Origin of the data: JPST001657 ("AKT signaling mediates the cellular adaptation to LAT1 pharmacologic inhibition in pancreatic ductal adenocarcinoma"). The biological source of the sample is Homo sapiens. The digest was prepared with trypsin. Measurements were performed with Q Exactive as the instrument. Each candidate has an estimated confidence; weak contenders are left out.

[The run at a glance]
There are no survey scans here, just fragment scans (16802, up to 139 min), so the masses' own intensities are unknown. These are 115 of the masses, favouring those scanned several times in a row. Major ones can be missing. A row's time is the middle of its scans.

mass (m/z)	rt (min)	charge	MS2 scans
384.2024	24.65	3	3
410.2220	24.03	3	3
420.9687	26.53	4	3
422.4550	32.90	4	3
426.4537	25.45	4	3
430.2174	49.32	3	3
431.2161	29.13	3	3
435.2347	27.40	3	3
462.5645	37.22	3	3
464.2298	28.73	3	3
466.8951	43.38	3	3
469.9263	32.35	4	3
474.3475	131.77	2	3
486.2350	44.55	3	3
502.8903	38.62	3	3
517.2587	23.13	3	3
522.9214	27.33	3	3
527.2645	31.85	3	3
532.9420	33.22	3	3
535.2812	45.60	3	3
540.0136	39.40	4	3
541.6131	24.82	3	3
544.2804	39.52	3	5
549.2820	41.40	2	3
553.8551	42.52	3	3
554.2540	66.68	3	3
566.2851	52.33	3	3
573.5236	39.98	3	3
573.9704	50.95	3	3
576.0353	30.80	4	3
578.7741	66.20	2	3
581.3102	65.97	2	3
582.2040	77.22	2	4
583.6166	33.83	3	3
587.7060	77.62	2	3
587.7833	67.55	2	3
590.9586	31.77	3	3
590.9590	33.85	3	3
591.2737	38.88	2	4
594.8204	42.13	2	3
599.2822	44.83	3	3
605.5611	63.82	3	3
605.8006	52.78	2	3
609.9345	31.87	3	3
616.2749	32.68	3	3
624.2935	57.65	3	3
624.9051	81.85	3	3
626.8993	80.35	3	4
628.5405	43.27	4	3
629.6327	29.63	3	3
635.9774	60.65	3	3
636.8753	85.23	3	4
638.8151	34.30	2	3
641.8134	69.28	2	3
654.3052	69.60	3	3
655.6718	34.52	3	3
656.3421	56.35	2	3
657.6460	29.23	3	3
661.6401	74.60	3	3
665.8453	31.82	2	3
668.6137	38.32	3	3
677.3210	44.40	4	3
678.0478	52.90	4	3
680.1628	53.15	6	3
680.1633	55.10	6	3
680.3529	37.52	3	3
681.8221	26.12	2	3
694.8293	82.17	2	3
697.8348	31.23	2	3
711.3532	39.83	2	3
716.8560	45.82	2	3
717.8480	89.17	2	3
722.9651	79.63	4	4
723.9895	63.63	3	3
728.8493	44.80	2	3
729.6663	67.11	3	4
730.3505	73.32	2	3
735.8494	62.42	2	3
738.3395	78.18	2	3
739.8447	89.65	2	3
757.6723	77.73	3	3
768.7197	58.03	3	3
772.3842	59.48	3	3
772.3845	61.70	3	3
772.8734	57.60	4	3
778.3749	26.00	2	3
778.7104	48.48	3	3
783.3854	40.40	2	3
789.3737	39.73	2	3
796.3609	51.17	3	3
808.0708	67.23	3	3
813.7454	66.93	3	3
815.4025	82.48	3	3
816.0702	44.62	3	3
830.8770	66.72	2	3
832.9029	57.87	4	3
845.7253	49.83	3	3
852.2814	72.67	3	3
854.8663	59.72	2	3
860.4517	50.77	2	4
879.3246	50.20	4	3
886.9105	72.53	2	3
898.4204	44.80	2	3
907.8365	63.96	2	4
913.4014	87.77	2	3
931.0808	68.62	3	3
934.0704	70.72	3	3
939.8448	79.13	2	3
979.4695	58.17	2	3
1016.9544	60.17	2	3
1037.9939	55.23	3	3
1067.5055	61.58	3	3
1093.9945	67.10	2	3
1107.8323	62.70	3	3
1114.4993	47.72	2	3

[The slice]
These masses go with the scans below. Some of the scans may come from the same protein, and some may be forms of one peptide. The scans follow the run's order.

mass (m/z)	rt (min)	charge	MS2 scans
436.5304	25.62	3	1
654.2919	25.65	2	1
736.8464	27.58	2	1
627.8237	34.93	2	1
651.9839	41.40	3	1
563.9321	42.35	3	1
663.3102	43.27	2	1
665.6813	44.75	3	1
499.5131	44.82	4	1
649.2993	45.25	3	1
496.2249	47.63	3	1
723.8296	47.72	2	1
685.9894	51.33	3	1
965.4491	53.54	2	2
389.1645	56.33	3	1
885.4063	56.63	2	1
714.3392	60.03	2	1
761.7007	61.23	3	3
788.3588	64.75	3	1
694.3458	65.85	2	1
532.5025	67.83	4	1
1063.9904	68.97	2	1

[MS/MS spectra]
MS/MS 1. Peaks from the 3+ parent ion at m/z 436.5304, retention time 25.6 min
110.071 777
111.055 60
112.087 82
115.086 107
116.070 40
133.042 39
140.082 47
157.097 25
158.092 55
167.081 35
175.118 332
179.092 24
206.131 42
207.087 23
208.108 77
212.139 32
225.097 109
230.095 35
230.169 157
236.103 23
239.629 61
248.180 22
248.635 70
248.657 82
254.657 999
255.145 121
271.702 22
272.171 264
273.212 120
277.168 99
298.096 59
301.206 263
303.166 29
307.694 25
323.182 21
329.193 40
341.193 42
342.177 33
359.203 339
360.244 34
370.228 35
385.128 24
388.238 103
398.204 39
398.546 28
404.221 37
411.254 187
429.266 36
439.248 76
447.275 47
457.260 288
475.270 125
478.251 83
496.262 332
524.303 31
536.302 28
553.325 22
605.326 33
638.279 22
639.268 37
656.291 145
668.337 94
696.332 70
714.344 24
Ions assigned: y1+ 175.118, y2+ 272.171, y3+ 359.203, y4+ 496.262, y4++ 248.635, y5+ 656.291, b1+ 301.206, b2+ 388.238, y1-NH3+ 158.092, y2-NH3+ 255.145, y3-H2O+ 341.193, y3-NH3+ 342.177, y4-H2O+ 478.251, y4-H2O++ 239.629, y5-H2O+ 638.279, y5-NH3+ 639.268, b2-H2O+ 370.228, b3-H3PO4+ 457.260, b5-H3PO4+ 714.344, a1+ 273.212, a2+ 360.244, int(HS-H2O) 207.087, int(HS) 225.097, int(C[Carbamidomethyl]H) 298.096, int(C[Carbamidomethyl]HS) 385.128, imm(H) 110.071, imm(R-NH3) 112.087, imm(C(cam)) 133.042, cleaved tag 230.169
Assignment: [TMT6plex]-ASS[Phospho]PC[Carbamidomethyl]HSPR
Match confidence: probable, 95%

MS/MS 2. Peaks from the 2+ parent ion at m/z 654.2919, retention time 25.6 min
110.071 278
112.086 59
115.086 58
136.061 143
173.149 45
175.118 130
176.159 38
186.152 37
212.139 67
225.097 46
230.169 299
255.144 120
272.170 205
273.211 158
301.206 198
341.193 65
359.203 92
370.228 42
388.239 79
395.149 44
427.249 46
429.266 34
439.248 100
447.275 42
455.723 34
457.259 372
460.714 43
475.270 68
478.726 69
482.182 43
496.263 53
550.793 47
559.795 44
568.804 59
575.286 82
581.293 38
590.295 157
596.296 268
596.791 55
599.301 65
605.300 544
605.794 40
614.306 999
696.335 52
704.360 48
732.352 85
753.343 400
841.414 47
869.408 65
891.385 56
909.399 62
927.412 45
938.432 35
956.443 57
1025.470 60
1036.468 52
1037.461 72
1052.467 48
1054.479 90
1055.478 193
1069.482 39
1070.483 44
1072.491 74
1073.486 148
The same neutral mass as scan 1, at another charge and at about the same time. Shared peaks include that scan's b1+, b2+, y1+, y2+, y3+ and y4+.
Ions assigned: y1+ 175.118, y2+ 272.170, y3+ 359.203, y4+ 496.263, y6+ 753.343, b1+ 301.206, b2+ 388.239, y2-NH3+ 255.144, y3-H2O+ 341.193, y8-H3PO4+ 909.399, b2-H2O+ 370.228, b3-H3PO4+ 457.259, b7-H3PO4+ 938.432, a1+ 273.211, parent-H3PO4++ 605.300, int(PC[Carbamidomethyl]H) 395.149, int(PC[Carbamidomethyl]HS) 482.182, imm(H) 110.071, imm(R-NH3) 112.086, cleaved tag 230.169
Assignment: [TMT6plex]-ASS[Phospho]PC[Carbamidomethyl]HSPR
Match confidence: probable, 85%
Other possibilities: [TMT6plex]-ASSPC[Carbamidomethyl]HS[Phospho]PR (outside chance, 10%)

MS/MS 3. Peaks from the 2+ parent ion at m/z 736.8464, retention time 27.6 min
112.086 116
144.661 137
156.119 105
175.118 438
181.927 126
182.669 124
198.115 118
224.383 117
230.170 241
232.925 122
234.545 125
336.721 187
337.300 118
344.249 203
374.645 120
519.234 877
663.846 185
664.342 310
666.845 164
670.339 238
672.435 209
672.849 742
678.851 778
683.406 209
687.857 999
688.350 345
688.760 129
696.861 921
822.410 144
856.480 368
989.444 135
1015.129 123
Ions assigned: none
Assignment: unidentified

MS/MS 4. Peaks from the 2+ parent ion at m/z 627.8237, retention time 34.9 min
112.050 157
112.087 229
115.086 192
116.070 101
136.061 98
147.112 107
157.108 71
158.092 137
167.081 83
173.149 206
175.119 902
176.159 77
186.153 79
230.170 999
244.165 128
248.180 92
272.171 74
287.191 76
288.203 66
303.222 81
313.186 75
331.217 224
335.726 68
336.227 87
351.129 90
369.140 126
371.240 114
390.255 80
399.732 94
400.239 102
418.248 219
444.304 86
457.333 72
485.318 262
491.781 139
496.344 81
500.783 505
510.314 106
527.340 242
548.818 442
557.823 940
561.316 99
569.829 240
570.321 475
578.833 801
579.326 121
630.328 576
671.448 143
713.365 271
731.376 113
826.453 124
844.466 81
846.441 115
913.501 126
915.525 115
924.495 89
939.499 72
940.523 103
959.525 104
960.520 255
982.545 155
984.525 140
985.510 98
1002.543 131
Ions assigned: y1+ 175.119, y3+ 444.304, b1+ 331.217, b2+ 418.248, b4+ 630.328, y1-H2O+ 157.108, y1-NH3+ 158.092, y4-H3PO4+ 527.340, b2-H2O+ 400.239, b5-H3PO4+ 713.365, b6-H3PO4+ 826.453, b7-H3PO4+ 982.545, b7-H3PO4++ 491.781, a1+ 303.222, a2+ 390.255, parent-H3PO4++ 578.833, imm(R-NH3) 112.087, cleaved tag 230.170
Assignment: [TMT6plex]-TSPDT[Phospho]LRR
Match confidence: secure, 98%

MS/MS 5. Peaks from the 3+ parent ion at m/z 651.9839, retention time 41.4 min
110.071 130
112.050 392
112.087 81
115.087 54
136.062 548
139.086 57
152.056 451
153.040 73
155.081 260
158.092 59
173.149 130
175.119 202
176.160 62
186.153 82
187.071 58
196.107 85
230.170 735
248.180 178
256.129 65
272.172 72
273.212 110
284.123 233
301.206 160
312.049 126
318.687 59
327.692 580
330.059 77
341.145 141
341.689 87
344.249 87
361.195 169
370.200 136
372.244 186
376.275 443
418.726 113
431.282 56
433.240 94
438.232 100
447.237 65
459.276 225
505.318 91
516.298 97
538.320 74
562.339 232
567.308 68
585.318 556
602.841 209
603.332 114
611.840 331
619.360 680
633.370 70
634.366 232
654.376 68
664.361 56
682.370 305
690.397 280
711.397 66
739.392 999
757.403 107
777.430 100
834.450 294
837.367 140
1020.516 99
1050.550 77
Ions assigned: y1+ 376.275, y2+ 505.318, y3+ 562.339, y4+ 619.360, y5+ 690.397, y6+ 777.430, y7+ 834.450, y9+ 1020.516, b1+ 301.206, b2+ 372.244, b3+ 459.276, b4+ 516.298, b7+ 837.367, b5-H3PO4+ 585.318, b6-H3PO4+ 682.370, b7-H3PO4+ 739.392, a1+ 273.212, a2+ 344.249, a3+ 431.282, int(PG) 155.081, int(GE) 187.071, int(PGE) 284.123, int(GPGE) 341.145, cleaved tag 230.170
Assignment: [TMT6plex]-AASGS[Phospho]PGPGEGSAGGEK[TMT6plex]
Match confidence: secure, 99%

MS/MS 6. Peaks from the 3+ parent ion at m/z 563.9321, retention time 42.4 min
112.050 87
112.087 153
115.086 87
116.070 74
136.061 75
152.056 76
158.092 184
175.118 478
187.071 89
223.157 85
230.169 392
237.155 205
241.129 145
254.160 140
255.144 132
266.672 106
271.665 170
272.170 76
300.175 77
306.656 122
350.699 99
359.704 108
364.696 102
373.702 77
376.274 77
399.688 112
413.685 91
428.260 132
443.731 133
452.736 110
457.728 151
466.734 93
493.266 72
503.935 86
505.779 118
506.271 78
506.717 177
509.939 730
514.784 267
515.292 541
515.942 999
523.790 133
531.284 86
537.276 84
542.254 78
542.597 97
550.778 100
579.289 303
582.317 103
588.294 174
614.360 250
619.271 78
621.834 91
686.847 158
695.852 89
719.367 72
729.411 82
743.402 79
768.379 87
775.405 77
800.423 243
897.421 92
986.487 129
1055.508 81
Ions assigned: y1+ 175.118, y5+ 579.289, b2++ 237.155, b5++ 413.685, b7++ 506.717, y1-NH3+ 158.092, y4-CH4SO+ 428.260, y5-CH4SO+ 515.292, y6-CH4SO+ 614.360, y7-CH4SO+ 743.402, y8-CH4SO+ 800.423, y10-CH4SO+ 986.487, b3-H3PO4++ 271.665, b4-H3PO4++ 300.175, b5-H3PO4++ 364.696, b7-H3PO4++ 457.728, b9-H3PO4++ 550.778, b10-H2O++ 619.271, parent-CH4SO+++ 542.597, imm(R-NH3) 112.087, cleaved tag 230.169
Assignment: [TMT6plex]-SRS[Phospho]GEGEVSGLM[Oxidation]R
Match confidence: probable, 95%
Other possibilities: [TMT6plex]-S[Phospho]RSGEGEVSGLM[Oxidation]R (outside chance, 5%)

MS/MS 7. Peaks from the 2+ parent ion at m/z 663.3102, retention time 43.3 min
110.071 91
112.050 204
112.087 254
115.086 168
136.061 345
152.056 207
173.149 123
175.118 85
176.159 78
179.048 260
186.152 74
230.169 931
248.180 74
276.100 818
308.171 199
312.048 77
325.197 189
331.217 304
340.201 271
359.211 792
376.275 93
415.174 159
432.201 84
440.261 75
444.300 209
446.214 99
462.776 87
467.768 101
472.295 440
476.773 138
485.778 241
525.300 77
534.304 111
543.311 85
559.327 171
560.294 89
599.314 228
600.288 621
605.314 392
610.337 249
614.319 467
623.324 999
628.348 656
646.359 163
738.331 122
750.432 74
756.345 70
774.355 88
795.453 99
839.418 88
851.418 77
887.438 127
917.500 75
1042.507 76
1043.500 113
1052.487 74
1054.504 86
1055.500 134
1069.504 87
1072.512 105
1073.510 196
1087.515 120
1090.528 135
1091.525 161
Ions assigned: y1+ 179.048, y2+ 276.100, y3+ 432.201, y5+ 600.288, b1+ 359.211, b2+ 472.295, b3+ 559.327, y3-NH3+ 415.174, y7-H3PO4+ 756.345, b4-H3PO4+ 628.348, b7-H3PO4++ 476.773, b8-H3PO4++ 525.300, a1+ 331.217, a2+ 444.300, parent-H3PO4++ 614.319, int(PAR) 325.197, imm(R-NH3) 112.087, cleaved tag 230.169
Assignment: [TMT6plex]-EISS[Phospho]PARPC[Carbamidomethyl]
Match confidence: secure, 99%

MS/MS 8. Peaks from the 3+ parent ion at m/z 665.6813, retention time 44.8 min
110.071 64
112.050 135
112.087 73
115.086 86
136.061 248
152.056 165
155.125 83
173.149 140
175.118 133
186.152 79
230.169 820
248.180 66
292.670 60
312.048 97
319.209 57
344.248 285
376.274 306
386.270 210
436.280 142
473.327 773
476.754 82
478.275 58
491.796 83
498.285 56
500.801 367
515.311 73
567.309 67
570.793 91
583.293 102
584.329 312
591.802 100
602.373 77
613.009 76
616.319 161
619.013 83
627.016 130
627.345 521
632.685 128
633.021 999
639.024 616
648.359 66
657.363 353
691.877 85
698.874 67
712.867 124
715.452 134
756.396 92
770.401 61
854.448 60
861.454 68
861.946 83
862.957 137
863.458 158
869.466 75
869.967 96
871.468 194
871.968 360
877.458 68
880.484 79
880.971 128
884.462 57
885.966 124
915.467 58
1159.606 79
Ions assigned: y1+ 376.274, y2+ 473.327, y3+ 602.373, y4+ 715.452, y5++ 436.280, y6++ 500.801, y9++ 657.363, b1+ 386.270, b2+ 515.311, y6-H2O++ 491.796, y10-H3PO4++ 691.877, y11-H3PO4++ 756.396, b2-NH3+ 498.285, b3-H3PO4+ 584.329, b3-H3PO4++ 292.670, b8-H3PO4++ 591.802, b10-H3PO4++ 712.867, parent-H3PO4+++ 633.021, imm(R-NH3) 112.087, cleaved tag 230.169
Assignment: [TMT6plex]-RES[Phospho]PSEERLEPK[TMT6plex]
Match confidence: secure, 99%

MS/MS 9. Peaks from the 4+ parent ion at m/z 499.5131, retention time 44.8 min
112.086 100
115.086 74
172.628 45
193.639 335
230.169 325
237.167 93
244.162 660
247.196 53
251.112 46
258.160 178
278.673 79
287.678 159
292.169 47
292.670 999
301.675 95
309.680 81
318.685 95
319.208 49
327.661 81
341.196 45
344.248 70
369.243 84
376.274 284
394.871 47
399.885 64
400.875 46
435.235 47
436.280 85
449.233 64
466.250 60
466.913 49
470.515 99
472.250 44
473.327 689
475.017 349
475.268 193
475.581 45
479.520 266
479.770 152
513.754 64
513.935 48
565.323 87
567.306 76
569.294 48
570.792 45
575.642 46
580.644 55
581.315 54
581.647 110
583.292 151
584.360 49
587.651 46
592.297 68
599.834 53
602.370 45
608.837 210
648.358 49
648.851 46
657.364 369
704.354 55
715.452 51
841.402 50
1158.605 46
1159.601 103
The same neutral mass as scan 8, at another charge and at about the same time. The peaks in common include that scan's y1+, y2+, y3+, y4+, y5++ and y9++.
Ions assigned: y1+ 376.274, y2+ 473.327, y2++ 237.167, y3+ 602.370, y4+ 715.452, y5++ 436.280, y7++ 565.323, y8++ 608.837, y9++ 657.364, b1++ 193.639, b2++ 258.160, y3-H2O+ 584.360, y8-H2O++ 599.834, y9-NH3++ 648.851, b3-H3PO4++ 292.670, b4-H3PO4++ 341.196, b6-H3PO4++ 449.233, b7-H3PO4++ 513.754, parent-H3PO4++++ 475.017, imm(R-NH3) 112.086, cleaved tag 230.169, parent-H3PO4++++ M+1 475.268
Assignment: [TMT6plex]-RES[Phospho]PSEERLEPK[TMT6plex]
Match confidence: secure, 99%

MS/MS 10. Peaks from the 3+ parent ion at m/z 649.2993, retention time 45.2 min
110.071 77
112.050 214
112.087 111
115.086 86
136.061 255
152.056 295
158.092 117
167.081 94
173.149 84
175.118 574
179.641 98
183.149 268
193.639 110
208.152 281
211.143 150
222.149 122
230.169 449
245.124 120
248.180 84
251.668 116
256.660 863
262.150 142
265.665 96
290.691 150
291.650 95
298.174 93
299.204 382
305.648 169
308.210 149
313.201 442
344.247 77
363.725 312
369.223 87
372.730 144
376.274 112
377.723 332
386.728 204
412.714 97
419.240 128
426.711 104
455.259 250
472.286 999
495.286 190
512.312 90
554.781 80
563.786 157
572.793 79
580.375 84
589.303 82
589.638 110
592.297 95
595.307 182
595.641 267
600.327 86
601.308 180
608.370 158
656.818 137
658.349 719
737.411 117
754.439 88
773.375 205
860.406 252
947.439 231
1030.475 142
Ions assigned: y1+ 175.118, y2+ 262.150, y4+ 472.286, y6+ 658.349, y7+ 773.375, y8+ 860.406, y9+ 947.439, b1++ 193.639, b2++ 222.149, b3++ 305.648, b5++ 426.711, y1-NH3+ 158.092, y2-NH3+ 245.124, y4-NH3+ 455.259, y10-CH4SO+ 1030.475, b3-H3PO4+ 512.312, b3-H3PO4++ 256.660, b4-H3PO4++ 313.201, b5-H3PO4+ 754.439, b5-H3PO4++ 377.723, int(PL-CO) 183.149, int(PL) 211.143, int(PLS) 298.174, imm(R-NH3) 112.087, cleaved tag 230.169
Assignment: [TMT6plex]-RGS[Phospho]LEM[Oxidation]SSDGEPLSR
Match confidence: secure, 99%

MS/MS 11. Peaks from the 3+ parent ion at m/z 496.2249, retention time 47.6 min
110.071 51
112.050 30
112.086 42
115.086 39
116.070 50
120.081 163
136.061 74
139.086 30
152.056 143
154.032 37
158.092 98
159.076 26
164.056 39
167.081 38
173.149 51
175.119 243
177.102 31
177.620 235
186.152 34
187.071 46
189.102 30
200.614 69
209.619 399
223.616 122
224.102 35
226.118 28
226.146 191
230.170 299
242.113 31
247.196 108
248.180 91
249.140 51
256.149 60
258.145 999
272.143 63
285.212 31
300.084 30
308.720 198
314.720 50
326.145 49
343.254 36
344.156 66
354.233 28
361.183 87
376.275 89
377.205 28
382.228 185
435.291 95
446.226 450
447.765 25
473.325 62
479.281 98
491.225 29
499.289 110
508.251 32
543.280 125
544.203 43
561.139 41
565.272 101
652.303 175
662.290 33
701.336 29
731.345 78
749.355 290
Ions assigned: y1+ 175.119, y3+ 361.183, y4+ 508.251, y5+ 565.272, y6+ 652.303, y7+ 749.355, b1+ 377.205, b2+ 544.203, y1-NH3+ 158.092, y3-NH3+ 344.156, y4-NH3+ 491.225, y7-H2O+ 731.345, b2-H3PO4+ 446.226, b3-H3PO4+ 543.280, int(PSG-H2O) 224.102, int(PSG) 242.113, imm(R-NH3) 112.086, imm(F) 120.081, cleaved tag 230.170
Assignment: [TMT6plex]-M[Oxidation]S[Phospho]PPPSGFGER
Match confidence: secure, 99%

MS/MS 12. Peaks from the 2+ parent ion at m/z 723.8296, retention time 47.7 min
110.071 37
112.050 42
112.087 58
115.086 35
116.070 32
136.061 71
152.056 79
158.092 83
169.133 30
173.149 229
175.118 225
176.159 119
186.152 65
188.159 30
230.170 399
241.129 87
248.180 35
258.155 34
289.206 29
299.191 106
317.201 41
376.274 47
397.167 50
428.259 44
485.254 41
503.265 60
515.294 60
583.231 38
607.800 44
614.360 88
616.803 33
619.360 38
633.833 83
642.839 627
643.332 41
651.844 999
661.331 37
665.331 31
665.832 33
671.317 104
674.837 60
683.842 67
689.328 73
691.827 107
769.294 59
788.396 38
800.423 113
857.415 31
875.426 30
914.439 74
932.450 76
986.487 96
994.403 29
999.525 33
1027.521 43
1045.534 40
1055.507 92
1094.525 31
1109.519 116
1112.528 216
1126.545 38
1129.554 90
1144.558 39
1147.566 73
Ions assigned: y1+ 175.118, b1+ 397.167, b3+ 583.231, b5+ 769.294, y1-NH3+ 158.092, y2-CH4SO+ 258.155, y4-CH4SO+ 428.259, y5-CH4SO+ 515.294, y6-CH4SO+ 614.360, y6-NH3+ 661.331, y8-CH4SO+ 800.423, y10-CH4SO+ 986.487, b3-H3PO4+ 485.254, b5-H3PO4+ 671.317, b7-H3PO4+ 857.415, b8-H3PO4+ 914.439, b8-H2O+ 994.403, b9-H3PO4+ 1027.521, parent-H3PO4++ 674.837, parent-CH4SO++ 691.827, imm(R-NH3) 112.087, cleaved tag 230.170
Assignment: [TMT6plex]-S[Phospho]GEGEVSGLM[Oxidation]R
Match confidence: favoured, 65%
Other possibilities: [TMT6plex]-SGEGEVS[Phospho]GLM[Oxidation]R (outside chance, 25%)

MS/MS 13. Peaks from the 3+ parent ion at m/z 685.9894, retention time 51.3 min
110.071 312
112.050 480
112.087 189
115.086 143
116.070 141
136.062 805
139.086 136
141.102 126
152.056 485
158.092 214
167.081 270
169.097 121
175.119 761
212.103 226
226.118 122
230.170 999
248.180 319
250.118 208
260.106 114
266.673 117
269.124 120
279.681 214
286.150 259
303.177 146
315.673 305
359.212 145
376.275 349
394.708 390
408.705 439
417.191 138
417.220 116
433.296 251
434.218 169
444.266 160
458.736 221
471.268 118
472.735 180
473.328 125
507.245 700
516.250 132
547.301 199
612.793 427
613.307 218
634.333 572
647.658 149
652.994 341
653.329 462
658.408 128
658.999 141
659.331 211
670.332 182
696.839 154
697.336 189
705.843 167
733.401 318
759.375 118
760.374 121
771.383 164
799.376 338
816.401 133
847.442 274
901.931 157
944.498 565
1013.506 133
Ions assigned: y1+ 175.119, y2+ 303.177, y3+ 434.218, y4+ 547.301, y5+ 634.333, y6+ 733.401, y7+ 847.442, y8+ 944.498, b1+ 359.212, b3++ 315.673, b5+ 816.401, b5++ 408.705, b6++ 472.735, y1-NH3+ 158.092, y2-NH3+ 286.150, y3-NH3+ 417.191, b3-NH3+ 613.307, b4-NH3+ 670.332, b5-NH3+ 799.376, b7-H3PO4++ 507.245, b9-H3PO4++ 612.793, b11-H3PO4++ 705.843, parent-H3PO4+++ 652.994, int(PN) 212.103, int(MQ) 260.106, imm(R-NH3) 112.087, cleaved tag 230.170, parent-H3PO4+++ M+1 653.329
Assignment: [TMT6plex]-ERDGEQS[Phospho]PNVSLMQR selected as M+1
Match confidence: secure, 99%

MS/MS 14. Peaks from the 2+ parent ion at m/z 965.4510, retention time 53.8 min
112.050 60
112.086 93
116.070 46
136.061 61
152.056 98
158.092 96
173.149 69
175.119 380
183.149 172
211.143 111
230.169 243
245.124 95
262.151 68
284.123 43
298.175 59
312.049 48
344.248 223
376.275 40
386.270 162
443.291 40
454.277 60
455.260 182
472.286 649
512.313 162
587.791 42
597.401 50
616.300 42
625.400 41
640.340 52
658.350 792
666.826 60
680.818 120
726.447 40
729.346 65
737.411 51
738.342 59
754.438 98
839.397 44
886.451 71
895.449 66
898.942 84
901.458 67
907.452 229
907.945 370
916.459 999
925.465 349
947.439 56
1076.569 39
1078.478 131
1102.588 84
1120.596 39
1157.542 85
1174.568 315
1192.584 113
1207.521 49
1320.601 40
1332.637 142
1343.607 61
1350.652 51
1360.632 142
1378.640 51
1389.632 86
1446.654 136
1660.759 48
Compared with scan 10, this peptide measures about 15.99 Da lighter. Shared peaks include that scan's y1+, y2+, y4+, y6+ and y9+.
Ions assigned: y1+ 175.119, y2+ 262.151, y4+ 472.286, y6+ 658.350, y9+ 947.439, y10+ 1078.478, y11+ 1207.521, y12+ 1320.601, b1+ 386.270, b2+ 443.291, y1-NH3+ 158.092, y2-NH3+ 245.124, y4-H2O+ 454.277, y4-NH3+ 455.260, y6-H2O+ 640.340, y13-H3PO4+ 1389.632, y14-H3PO4+ 1446.654, b3-H3PO4+ 512.313, b4-H3PO4+ 625.400, b5-H3PO4+ 754.438, b9-H3PO4+ 1174.568, b9-H3PO4++ 587.791, b10-H3PO4++ 616.300, b11-H3PO4+ 1360.632, b11-H3PO4++ 680.818, b12-H3PO4++ 729.346, parent-H3PO4++ 916.459, int(PL-CO) 183.149, int(PL) 211.143, int(GEP) 284.123, int(PLS) 298.175, imm(R-NH3) 112.086, cleaved tag 230.169
Assignment: [TMT6plex]-RGS[Phospho]LEMSSDGEPLSR
Match confidence: secure, 99%

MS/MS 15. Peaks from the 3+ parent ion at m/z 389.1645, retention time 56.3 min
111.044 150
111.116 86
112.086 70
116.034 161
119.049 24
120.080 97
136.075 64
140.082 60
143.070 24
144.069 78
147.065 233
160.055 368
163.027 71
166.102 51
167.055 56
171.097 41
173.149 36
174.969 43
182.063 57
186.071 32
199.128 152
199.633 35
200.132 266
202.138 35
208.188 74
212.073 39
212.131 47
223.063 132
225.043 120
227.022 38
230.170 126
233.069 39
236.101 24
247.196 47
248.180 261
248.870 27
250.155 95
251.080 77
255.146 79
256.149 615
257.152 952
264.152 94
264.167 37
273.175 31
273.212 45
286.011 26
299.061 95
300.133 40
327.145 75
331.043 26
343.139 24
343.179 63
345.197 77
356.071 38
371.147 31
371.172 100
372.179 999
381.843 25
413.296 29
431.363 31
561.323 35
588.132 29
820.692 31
Ions assigned: none
Assignment: unidentified

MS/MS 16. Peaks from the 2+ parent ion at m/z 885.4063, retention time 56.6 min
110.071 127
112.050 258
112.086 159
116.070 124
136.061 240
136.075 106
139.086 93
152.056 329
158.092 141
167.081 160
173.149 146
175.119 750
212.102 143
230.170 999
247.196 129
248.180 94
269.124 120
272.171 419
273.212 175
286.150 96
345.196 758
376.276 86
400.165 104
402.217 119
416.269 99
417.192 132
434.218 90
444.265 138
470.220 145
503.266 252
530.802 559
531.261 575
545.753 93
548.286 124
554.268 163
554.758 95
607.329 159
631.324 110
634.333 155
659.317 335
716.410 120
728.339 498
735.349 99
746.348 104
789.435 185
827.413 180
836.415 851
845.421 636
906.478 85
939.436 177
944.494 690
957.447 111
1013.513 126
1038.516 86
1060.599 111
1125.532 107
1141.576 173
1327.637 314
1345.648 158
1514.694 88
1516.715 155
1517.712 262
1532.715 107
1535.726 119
Ions assigned: y1+ 175.119, y3+ 434.218, y5+ 634.333, y8+ 944.494, b1+ 345.196, b2+ 402.217, b3+ 531.261, b4+ 659.317, y1-NH3+ 158.092, y2-NH3+ 286.150, y3-NH3+ 417.192, y9-H3PO4+ 1013.513, y10-H3PO4+ 1141.576, y12-H3PO4+ 1327.637, b5-H3PO4+ 728.339, b7-H3PO4+ 939.436, b9-H3PO4+ 1125.532, a3+ 503.266, a4+ 631.324, parent-H3PO4++ 836.415, int(PN) 212.102, imm(R-NH3) 112.086, cleaved tag 230.170
Assignment: [TMT6plex]-DGEQS[Phospho]PNVSLMQR
Match confidence: secure, 99%

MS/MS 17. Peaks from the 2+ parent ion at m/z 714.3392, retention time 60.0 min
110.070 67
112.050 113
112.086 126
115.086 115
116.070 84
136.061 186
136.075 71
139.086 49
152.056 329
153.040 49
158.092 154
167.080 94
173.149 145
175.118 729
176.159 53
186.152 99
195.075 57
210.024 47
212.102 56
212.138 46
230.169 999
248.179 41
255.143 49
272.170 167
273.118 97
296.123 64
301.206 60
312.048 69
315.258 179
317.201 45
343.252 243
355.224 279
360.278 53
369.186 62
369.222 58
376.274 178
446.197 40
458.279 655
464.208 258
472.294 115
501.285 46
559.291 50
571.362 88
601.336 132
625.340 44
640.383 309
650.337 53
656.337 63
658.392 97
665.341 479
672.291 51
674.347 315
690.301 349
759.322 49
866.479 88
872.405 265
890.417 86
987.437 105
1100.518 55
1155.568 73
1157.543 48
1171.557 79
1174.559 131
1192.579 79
Ions assigned: y1+ 175.118, y4+ 464.208, y6+ 690.301, b1+ 343.252, b2+ 458.279, b3+ 571.362, y1-NH3+ 158.092, y2-NH3+ 273.118, y4-H2O+ 446.197, y6-H2O+ 672.291, y7-H3PO4+ 759.322, y8-H3PO4+ 872.405, y9-H3PO4+ 987.437, b4-H3PO4+ 640.383, b6-H3PO4+ 866.479, b9-H3PO4+ 1155.568, a1+ 315.258, parent-H3PO4++ 665.341, imm(R-NH3) 112.086, cleaved tag 230.169
Assignment: [TMT6plex]-IDLS[Phospho]PESSDR
Match confidence: probable, 90%

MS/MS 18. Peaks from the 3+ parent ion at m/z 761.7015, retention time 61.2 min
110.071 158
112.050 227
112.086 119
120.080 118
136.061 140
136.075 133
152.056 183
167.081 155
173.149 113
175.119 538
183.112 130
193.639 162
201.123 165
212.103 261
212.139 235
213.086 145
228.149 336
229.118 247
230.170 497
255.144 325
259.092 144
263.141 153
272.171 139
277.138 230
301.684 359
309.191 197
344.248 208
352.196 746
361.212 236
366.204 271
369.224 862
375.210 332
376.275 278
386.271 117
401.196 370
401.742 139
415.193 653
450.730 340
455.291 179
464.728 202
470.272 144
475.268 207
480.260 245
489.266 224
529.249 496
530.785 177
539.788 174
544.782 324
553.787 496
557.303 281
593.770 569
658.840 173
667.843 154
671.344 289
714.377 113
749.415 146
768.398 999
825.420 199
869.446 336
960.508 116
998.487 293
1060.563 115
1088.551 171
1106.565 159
Ions assigned: y1+ 175.119, y2+ 272.171, y3+ 369.224, y4+ 470.272, y5+ 557.303, y6+ 671.344, y7+ 768.398, y8+ 869.446, y9+ 998.487, b1+ 386.271, b1++ 193.639, b2++ 277.138, b4++ 415.193, b5++ 464.728, b6++ 529.249, b7++ 593.770, y2-NH3+ 255.144, y3-NH3+ 352.196, b2-H3PO4+ 455.291, b2-H3PO4++ 228.149, b3-H3PO4++ 301.684, b4-H3PO4++ 366.204, b6-H3PO4++ 480.260, b7-H3PO4+ 1088.551, b7-H3PO4++ 544.782, b9-H3PO4++ 658.840, int(EV-CO) 201.123, int(PN) 212.103, int(EV) 229.118, int(EE) 259.092, imm(R-NH3) 112.086, imm(F) 120.080, cleaved tag 230.170
Assignment: [TMT6plex]-RS[Phospho]FEVEEVETPNSTPPR
Match confidence: secure, 99%

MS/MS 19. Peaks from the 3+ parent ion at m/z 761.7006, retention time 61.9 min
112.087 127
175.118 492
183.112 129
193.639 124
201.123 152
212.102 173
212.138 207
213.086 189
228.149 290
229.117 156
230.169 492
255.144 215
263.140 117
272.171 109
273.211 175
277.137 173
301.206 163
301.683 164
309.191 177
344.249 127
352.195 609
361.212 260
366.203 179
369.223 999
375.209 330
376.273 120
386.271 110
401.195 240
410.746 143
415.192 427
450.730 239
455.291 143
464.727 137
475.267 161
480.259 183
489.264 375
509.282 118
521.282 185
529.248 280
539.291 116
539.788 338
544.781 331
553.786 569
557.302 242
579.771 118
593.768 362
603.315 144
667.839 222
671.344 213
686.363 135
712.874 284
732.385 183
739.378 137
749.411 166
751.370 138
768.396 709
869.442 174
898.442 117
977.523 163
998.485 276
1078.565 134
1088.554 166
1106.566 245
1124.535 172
The same precursor as scan 18. Shared peaks include scan 18's y1+, y2+, y3+, y5+, y6+, y7+, y8+ and y9+.
Ions assigned: y1+ 175.118, y2+ 272.171, y3+ 369.223, y5+ 557.302, y6+ 671.344, y7+ 768.396, y8+ 869.442, y9+ 998.485, b1+ 386.271, b1++ 193.639, b2++ 277.137, b4++ 415.192, b5++ 464.727, b6++ 529.248, b7++ 593.768, y2-NH3+ 255.144, y3-NH3+ 352.195, y5-H2O+ 539.291, y7-NH3+ 751.370, b2-H3PO4+ 455.291, b2-H3PO4++ 228.149, b3-H3PO4++ 301.683, b4-H3PO4++ 366.203, b6-H3PO4++ 480.259, b7-H3PO4+ 1088.554, b7-H3PO4++ 544.781, int(EV-CO) 201.123, int(PN) 212.102, int(EV) 229.117, imm(R-NH3) 112.087, cleaved tag 230.169
Assignment: [TMT6plex]-RS[Phospho]FEVEEVETPNSTPPR
Match confidence: secure, 98%

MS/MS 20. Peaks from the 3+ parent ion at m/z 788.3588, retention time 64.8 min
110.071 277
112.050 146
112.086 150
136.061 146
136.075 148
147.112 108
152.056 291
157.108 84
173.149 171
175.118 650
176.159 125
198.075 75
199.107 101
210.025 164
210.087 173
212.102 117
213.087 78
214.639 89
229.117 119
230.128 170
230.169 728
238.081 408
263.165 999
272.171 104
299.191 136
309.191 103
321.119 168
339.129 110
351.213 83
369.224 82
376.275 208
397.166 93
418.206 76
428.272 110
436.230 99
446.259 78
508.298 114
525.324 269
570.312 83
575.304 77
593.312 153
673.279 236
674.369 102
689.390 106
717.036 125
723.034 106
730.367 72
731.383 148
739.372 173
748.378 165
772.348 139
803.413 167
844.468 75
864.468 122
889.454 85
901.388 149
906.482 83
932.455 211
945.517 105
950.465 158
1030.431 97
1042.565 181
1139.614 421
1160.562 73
Ions assigned: y1+ 175.118, y3+ 428.272, y3++ 214.639, y4+ 525.324, y4++ 263.165, b1+ 397.166, b3+ 673.279, b4+ 772.348, b5+ 901.388, b6+ 1030.431, y1-H2O+ 157.108, y4-NH3+ 508.298, y8-H3PO4+ 906.482, b2-H3PO4+ 446.259, b3-H3PO4+ 575.304, b4-H3PO4+ 674.369, b5-H3PO4+ 803.413, b6-H3PO4+ 932.455, b8-H3PO4+ 1160.562, int(PPR) 351.213, imm(R-NH3) 112.086, cleaved tag 230.169
Assignment: [TMT6plex]-S[Phospho]FEVEEVETPNST[Phospho]PPRR
Match confidence: favoured, 80%
Other possibilities: [TMT6plex]-S[Phospho]FEVEEVETPNS[Phospho]TPPRR (outside chance, 10%); [TMT6plex]-S[Phospho]FEVEEVET[Phospho]PNSTPPRR (outside chance, 5%)

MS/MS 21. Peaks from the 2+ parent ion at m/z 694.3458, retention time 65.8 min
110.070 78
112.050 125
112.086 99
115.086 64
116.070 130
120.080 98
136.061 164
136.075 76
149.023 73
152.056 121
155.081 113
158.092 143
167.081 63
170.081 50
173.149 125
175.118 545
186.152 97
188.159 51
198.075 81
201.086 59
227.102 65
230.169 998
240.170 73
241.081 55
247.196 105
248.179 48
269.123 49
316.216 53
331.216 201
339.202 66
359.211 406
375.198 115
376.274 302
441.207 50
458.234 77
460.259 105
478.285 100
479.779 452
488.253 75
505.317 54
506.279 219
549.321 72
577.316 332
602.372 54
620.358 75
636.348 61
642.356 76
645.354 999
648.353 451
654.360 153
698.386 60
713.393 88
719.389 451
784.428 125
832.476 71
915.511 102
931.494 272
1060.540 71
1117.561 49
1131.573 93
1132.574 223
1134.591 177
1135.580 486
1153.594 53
Ions assigned: y1+ 175.118, y3+ 375.198, b1+ 359.211, b2+ 506.279, b3+ 577.316, b4+ 648.353, b5+ 719.389, b6+ 832.476, y1-NH3+ 158.092, y4-H3PO4+ 458.234, y6-H3PO4+ 642.356, y7-H3PO4+ 713.393, y8-H3PO4+ 784.428, y9-H3PO4+ 931.494, b7-H3PO4+ 915.511, a1+ 331.216, a2+ 478.285, a3+ 549.321, a4+ 620.358, parent-H3PO4++ 645.354, int(AE) 201.086, imm(R-NH3) 112.086, imm(F) 120.080, cleaved tag 230.169
Assignment: [TMT6plex]-EFAAALT[Phospho]AER
Match confidence: secure, 99%

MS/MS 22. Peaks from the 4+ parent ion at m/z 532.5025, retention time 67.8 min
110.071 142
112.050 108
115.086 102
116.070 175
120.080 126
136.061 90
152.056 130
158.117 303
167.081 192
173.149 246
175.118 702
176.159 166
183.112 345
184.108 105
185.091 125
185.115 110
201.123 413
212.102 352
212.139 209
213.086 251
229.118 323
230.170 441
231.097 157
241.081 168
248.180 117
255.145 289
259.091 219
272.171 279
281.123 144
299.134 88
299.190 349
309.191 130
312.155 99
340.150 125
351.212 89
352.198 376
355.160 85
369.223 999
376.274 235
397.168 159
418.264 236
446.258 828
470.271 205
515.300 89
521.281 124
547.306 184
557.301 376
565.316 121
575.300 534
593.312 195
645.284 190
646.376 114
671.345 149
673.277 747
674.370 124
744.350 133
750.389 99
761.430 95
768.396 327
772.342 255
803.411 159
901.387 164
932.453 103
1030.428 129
Against scan 19, the neutral mass is about 156.10 Da lighter. Recurring here: scan 19's y1+, y2+, y3+, y5+, y6+ and y7+.
Ions assigned: y1+ 175.118, y2+ 272.171, y3+ 369.223, y3++ 185.115, y4+ 470.271, y5+ 557.301, y6+ 671.345, y7+ 768.396, b1+ 397.168, b3+ 673.277, b4+ 772.342, b5+ 901.387, b6+ 1030.428, y2-NH3+ 255.145, y3-H2O+ 351.212, y3-NH3+ 352.198, y7-H2O+ 750.389, b2-H3PO4+ 446.258, b3-H3PO4+ 575.300, b4-H3PO4+ 674.370, b5-H3PO4+ 803.411, b6-H3PO4+ 932.453, a3+ 645.284, a4+ 744.350, int(PN-CO) 184.108, int(EV-CO) 201.123, int(PN) 212.102, int(ET-H2O) 213.086, int(EV) 229.118, int(ET) 231.097, int(EE-H2O) 241.081, int(EE) 259.091, int(PNS-H2O) 281.123, int(PNS) 299.134, imm(F) 120.080, cleaved tag 230.170
Assignment: [TMT6plex]-S[Phospho]FEVEEVETPNSTPPR
Match confidence: secure, 99%

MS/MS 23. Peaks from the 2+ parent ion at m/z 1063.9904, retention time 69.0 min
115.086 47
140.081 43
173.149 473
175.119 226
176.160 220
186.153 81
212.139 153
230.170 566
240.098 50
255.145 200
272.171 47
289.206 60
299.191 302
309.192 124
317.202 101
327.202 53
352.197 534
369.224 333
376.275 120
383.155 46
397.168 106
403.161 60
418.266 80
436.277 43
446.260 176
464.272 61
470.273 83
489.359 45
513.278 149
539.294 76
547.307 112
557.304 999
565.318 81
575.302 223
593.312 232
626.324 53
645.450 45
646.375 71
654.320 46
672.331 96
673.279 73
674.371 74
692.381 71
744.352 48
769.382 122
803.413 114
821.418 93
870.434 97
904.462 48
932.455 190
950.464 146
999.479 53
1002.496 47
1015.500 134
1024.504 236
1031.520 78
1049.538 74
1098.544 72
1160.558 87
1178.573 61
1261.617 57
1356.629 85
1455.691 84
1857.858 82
Same neutral mass as scan 22, at another charge. A modification may sit on another residue here, which would move the fragments between the two sites. Recurring here: scan 22's y1+, y2+, y3+, y4+ and y5+.
Ions assigned: y1+ 175.119, y2+ 272.171, y3+ 369.224, y4+ 470.273, y5+ 557.304, b1+ 317.202, b2+ 464.272, b3+ 593.312, b4+ 692.381, b5+ 821.418, b6+ 950.464, b7+ 1049.538, b8+ 1178.573, y2-NH3+ 255.145, y3-NH3+ 352.197, y5-H2O+ 539.294, y6-NH3+ 654.320, b2-H2O+ 446.260, b3-H2O+ 575.302, b4-H2O+ 674.371, b5-H2O+ 803.413, b6-H2O+ 932.455, b7-H2O+ 1031.520, b8-H2O+ 1160.558, b9-H3PO4+ 1261.617, a1+ 289.206, a2+ 436.277, a3+ 565.318, cleaved tag 230.170
Assignment: [TMT6plex]-SFEVEEVET[Phospho]PNSTPPR
Match confidence: probable, 85%

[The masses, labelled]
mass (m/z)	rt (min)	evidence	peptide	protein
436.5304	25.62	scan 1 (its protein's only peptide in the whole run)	[TMT6plex]-ASS[Phospho]PC[Carbamidomethyl]HSPR	KIF18B (rests on one peptide)
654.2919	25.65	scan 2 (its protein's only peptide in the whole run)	[TMT6plex]-ASS[Phospho]PC[Carbamidomethyl]HSPR (site uncertain)	KIF18B (rests on one peptide)
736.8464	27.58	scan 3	not assigned	-
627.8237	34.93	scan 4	[TMT6plex]-TSPDT[Phospho]LRR	SRSF2
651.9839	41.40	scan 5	[TMT6plex]-AASGS[Phospho]PGPGEGSAGGEK[TMT6plex]	TRIM28
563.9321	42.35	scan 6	[TMT6plex]-SRS[Phospho]GEGEVSGLM[Oxidation]R (site uncertain)	TRIM28
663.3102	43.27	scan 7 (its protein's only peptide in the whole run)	[TMT6plex]-EISS[Phospho]PARPC[Carbamidomethyl]	NFAT5 (rests on one peptide)
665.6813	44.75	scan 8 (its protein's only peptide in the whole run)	[TMT6plex]-RES[Phospho]PSEERLEPK[TMT6plex]	MIDEAS (rests on one peptide)
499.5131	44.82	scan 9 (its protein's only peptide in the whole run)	[TMT6plex]-RES[Phospho]PSEERLEPK[TMT6plex]	MIDEAS (rests on one peptide)
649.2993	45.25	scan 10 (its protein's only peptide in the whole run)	[TMT6plex]-RGS[Phospho]LEM[Oxidation]SSDGEPLSR	AEBP2 (rests on one peptide)
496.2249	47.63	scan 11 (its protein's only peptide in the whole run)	[TMT6plex]-M[Oxidation]S[Phospho]PPPSGFGER	RAVER1 (rests on one peptide)
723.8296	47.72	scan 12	[TMT6plex]-S[Phospho]GEGEVSGLM[Oxidation]R (site uncertain)	TRIM28
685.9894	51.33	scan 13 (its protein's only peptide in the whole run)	[TMT6plex]-ERDGEQS[Phospho]PNVSLMQR selected as M+1	DCAF6 (rests on one peptide)
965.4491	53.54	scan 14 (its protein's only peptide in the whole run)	[TMT6plex]-RGS[Phospho]LEMSSDGEPLSR	AEBP2 (rests on one peptide)
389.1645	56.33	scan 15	not assigned	-
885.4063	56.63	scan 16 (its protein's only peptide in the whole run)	[TMT6plex]-DGEQS[Phospho]PNVSLMQR	DCAF6 (rests on one peptide)
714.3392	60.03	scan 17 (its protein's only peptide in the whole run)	[TMT6plex]-IDLS[Phospho]PESSDR	ZBTB5 (rests on one peptide)
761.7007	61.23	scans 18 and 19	[TMT6plex]-RS[Phospho]FEVEEVETPNSTPPR	SEPTIN9
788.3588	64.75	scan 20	[TMT6plex]-S[Phospho]FEVEEVETPNST[Phospho]PPRR (site uncertain)	SEPTIN9
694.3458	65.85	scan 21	[TMT6plex]-EFAAALT[Phospho]AER	EZH2
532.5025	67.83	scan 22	[TMT6plex]-S[Phospho]FEVEEVETPNSTPPR	SEPTIN9
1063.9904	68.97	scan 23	[TMT6plex]-SFEVEEVET[Phospho]PNSTPPR	SEPTIN9

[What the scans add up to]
- Scans 5, 6 and 12: 3 peptides of Transcription intermediary factor 1-beta (TRIM28, Q13263). These scans cover residues 15-31 and 471-483 of its 835 residues.
- Scans 13 and 16: 2 peptides of DDB1- and CUL4-associated factor 6 (DCAF6, Q58WW2). These scans cover residues 330-344 of its 860 residues.
- Scans 18, 19, 20, 22 and 23: 3 peptides of Septin-9 (SEPTIN9, Q9UHD8). These scans cover residues 29-46 of its 586 residues.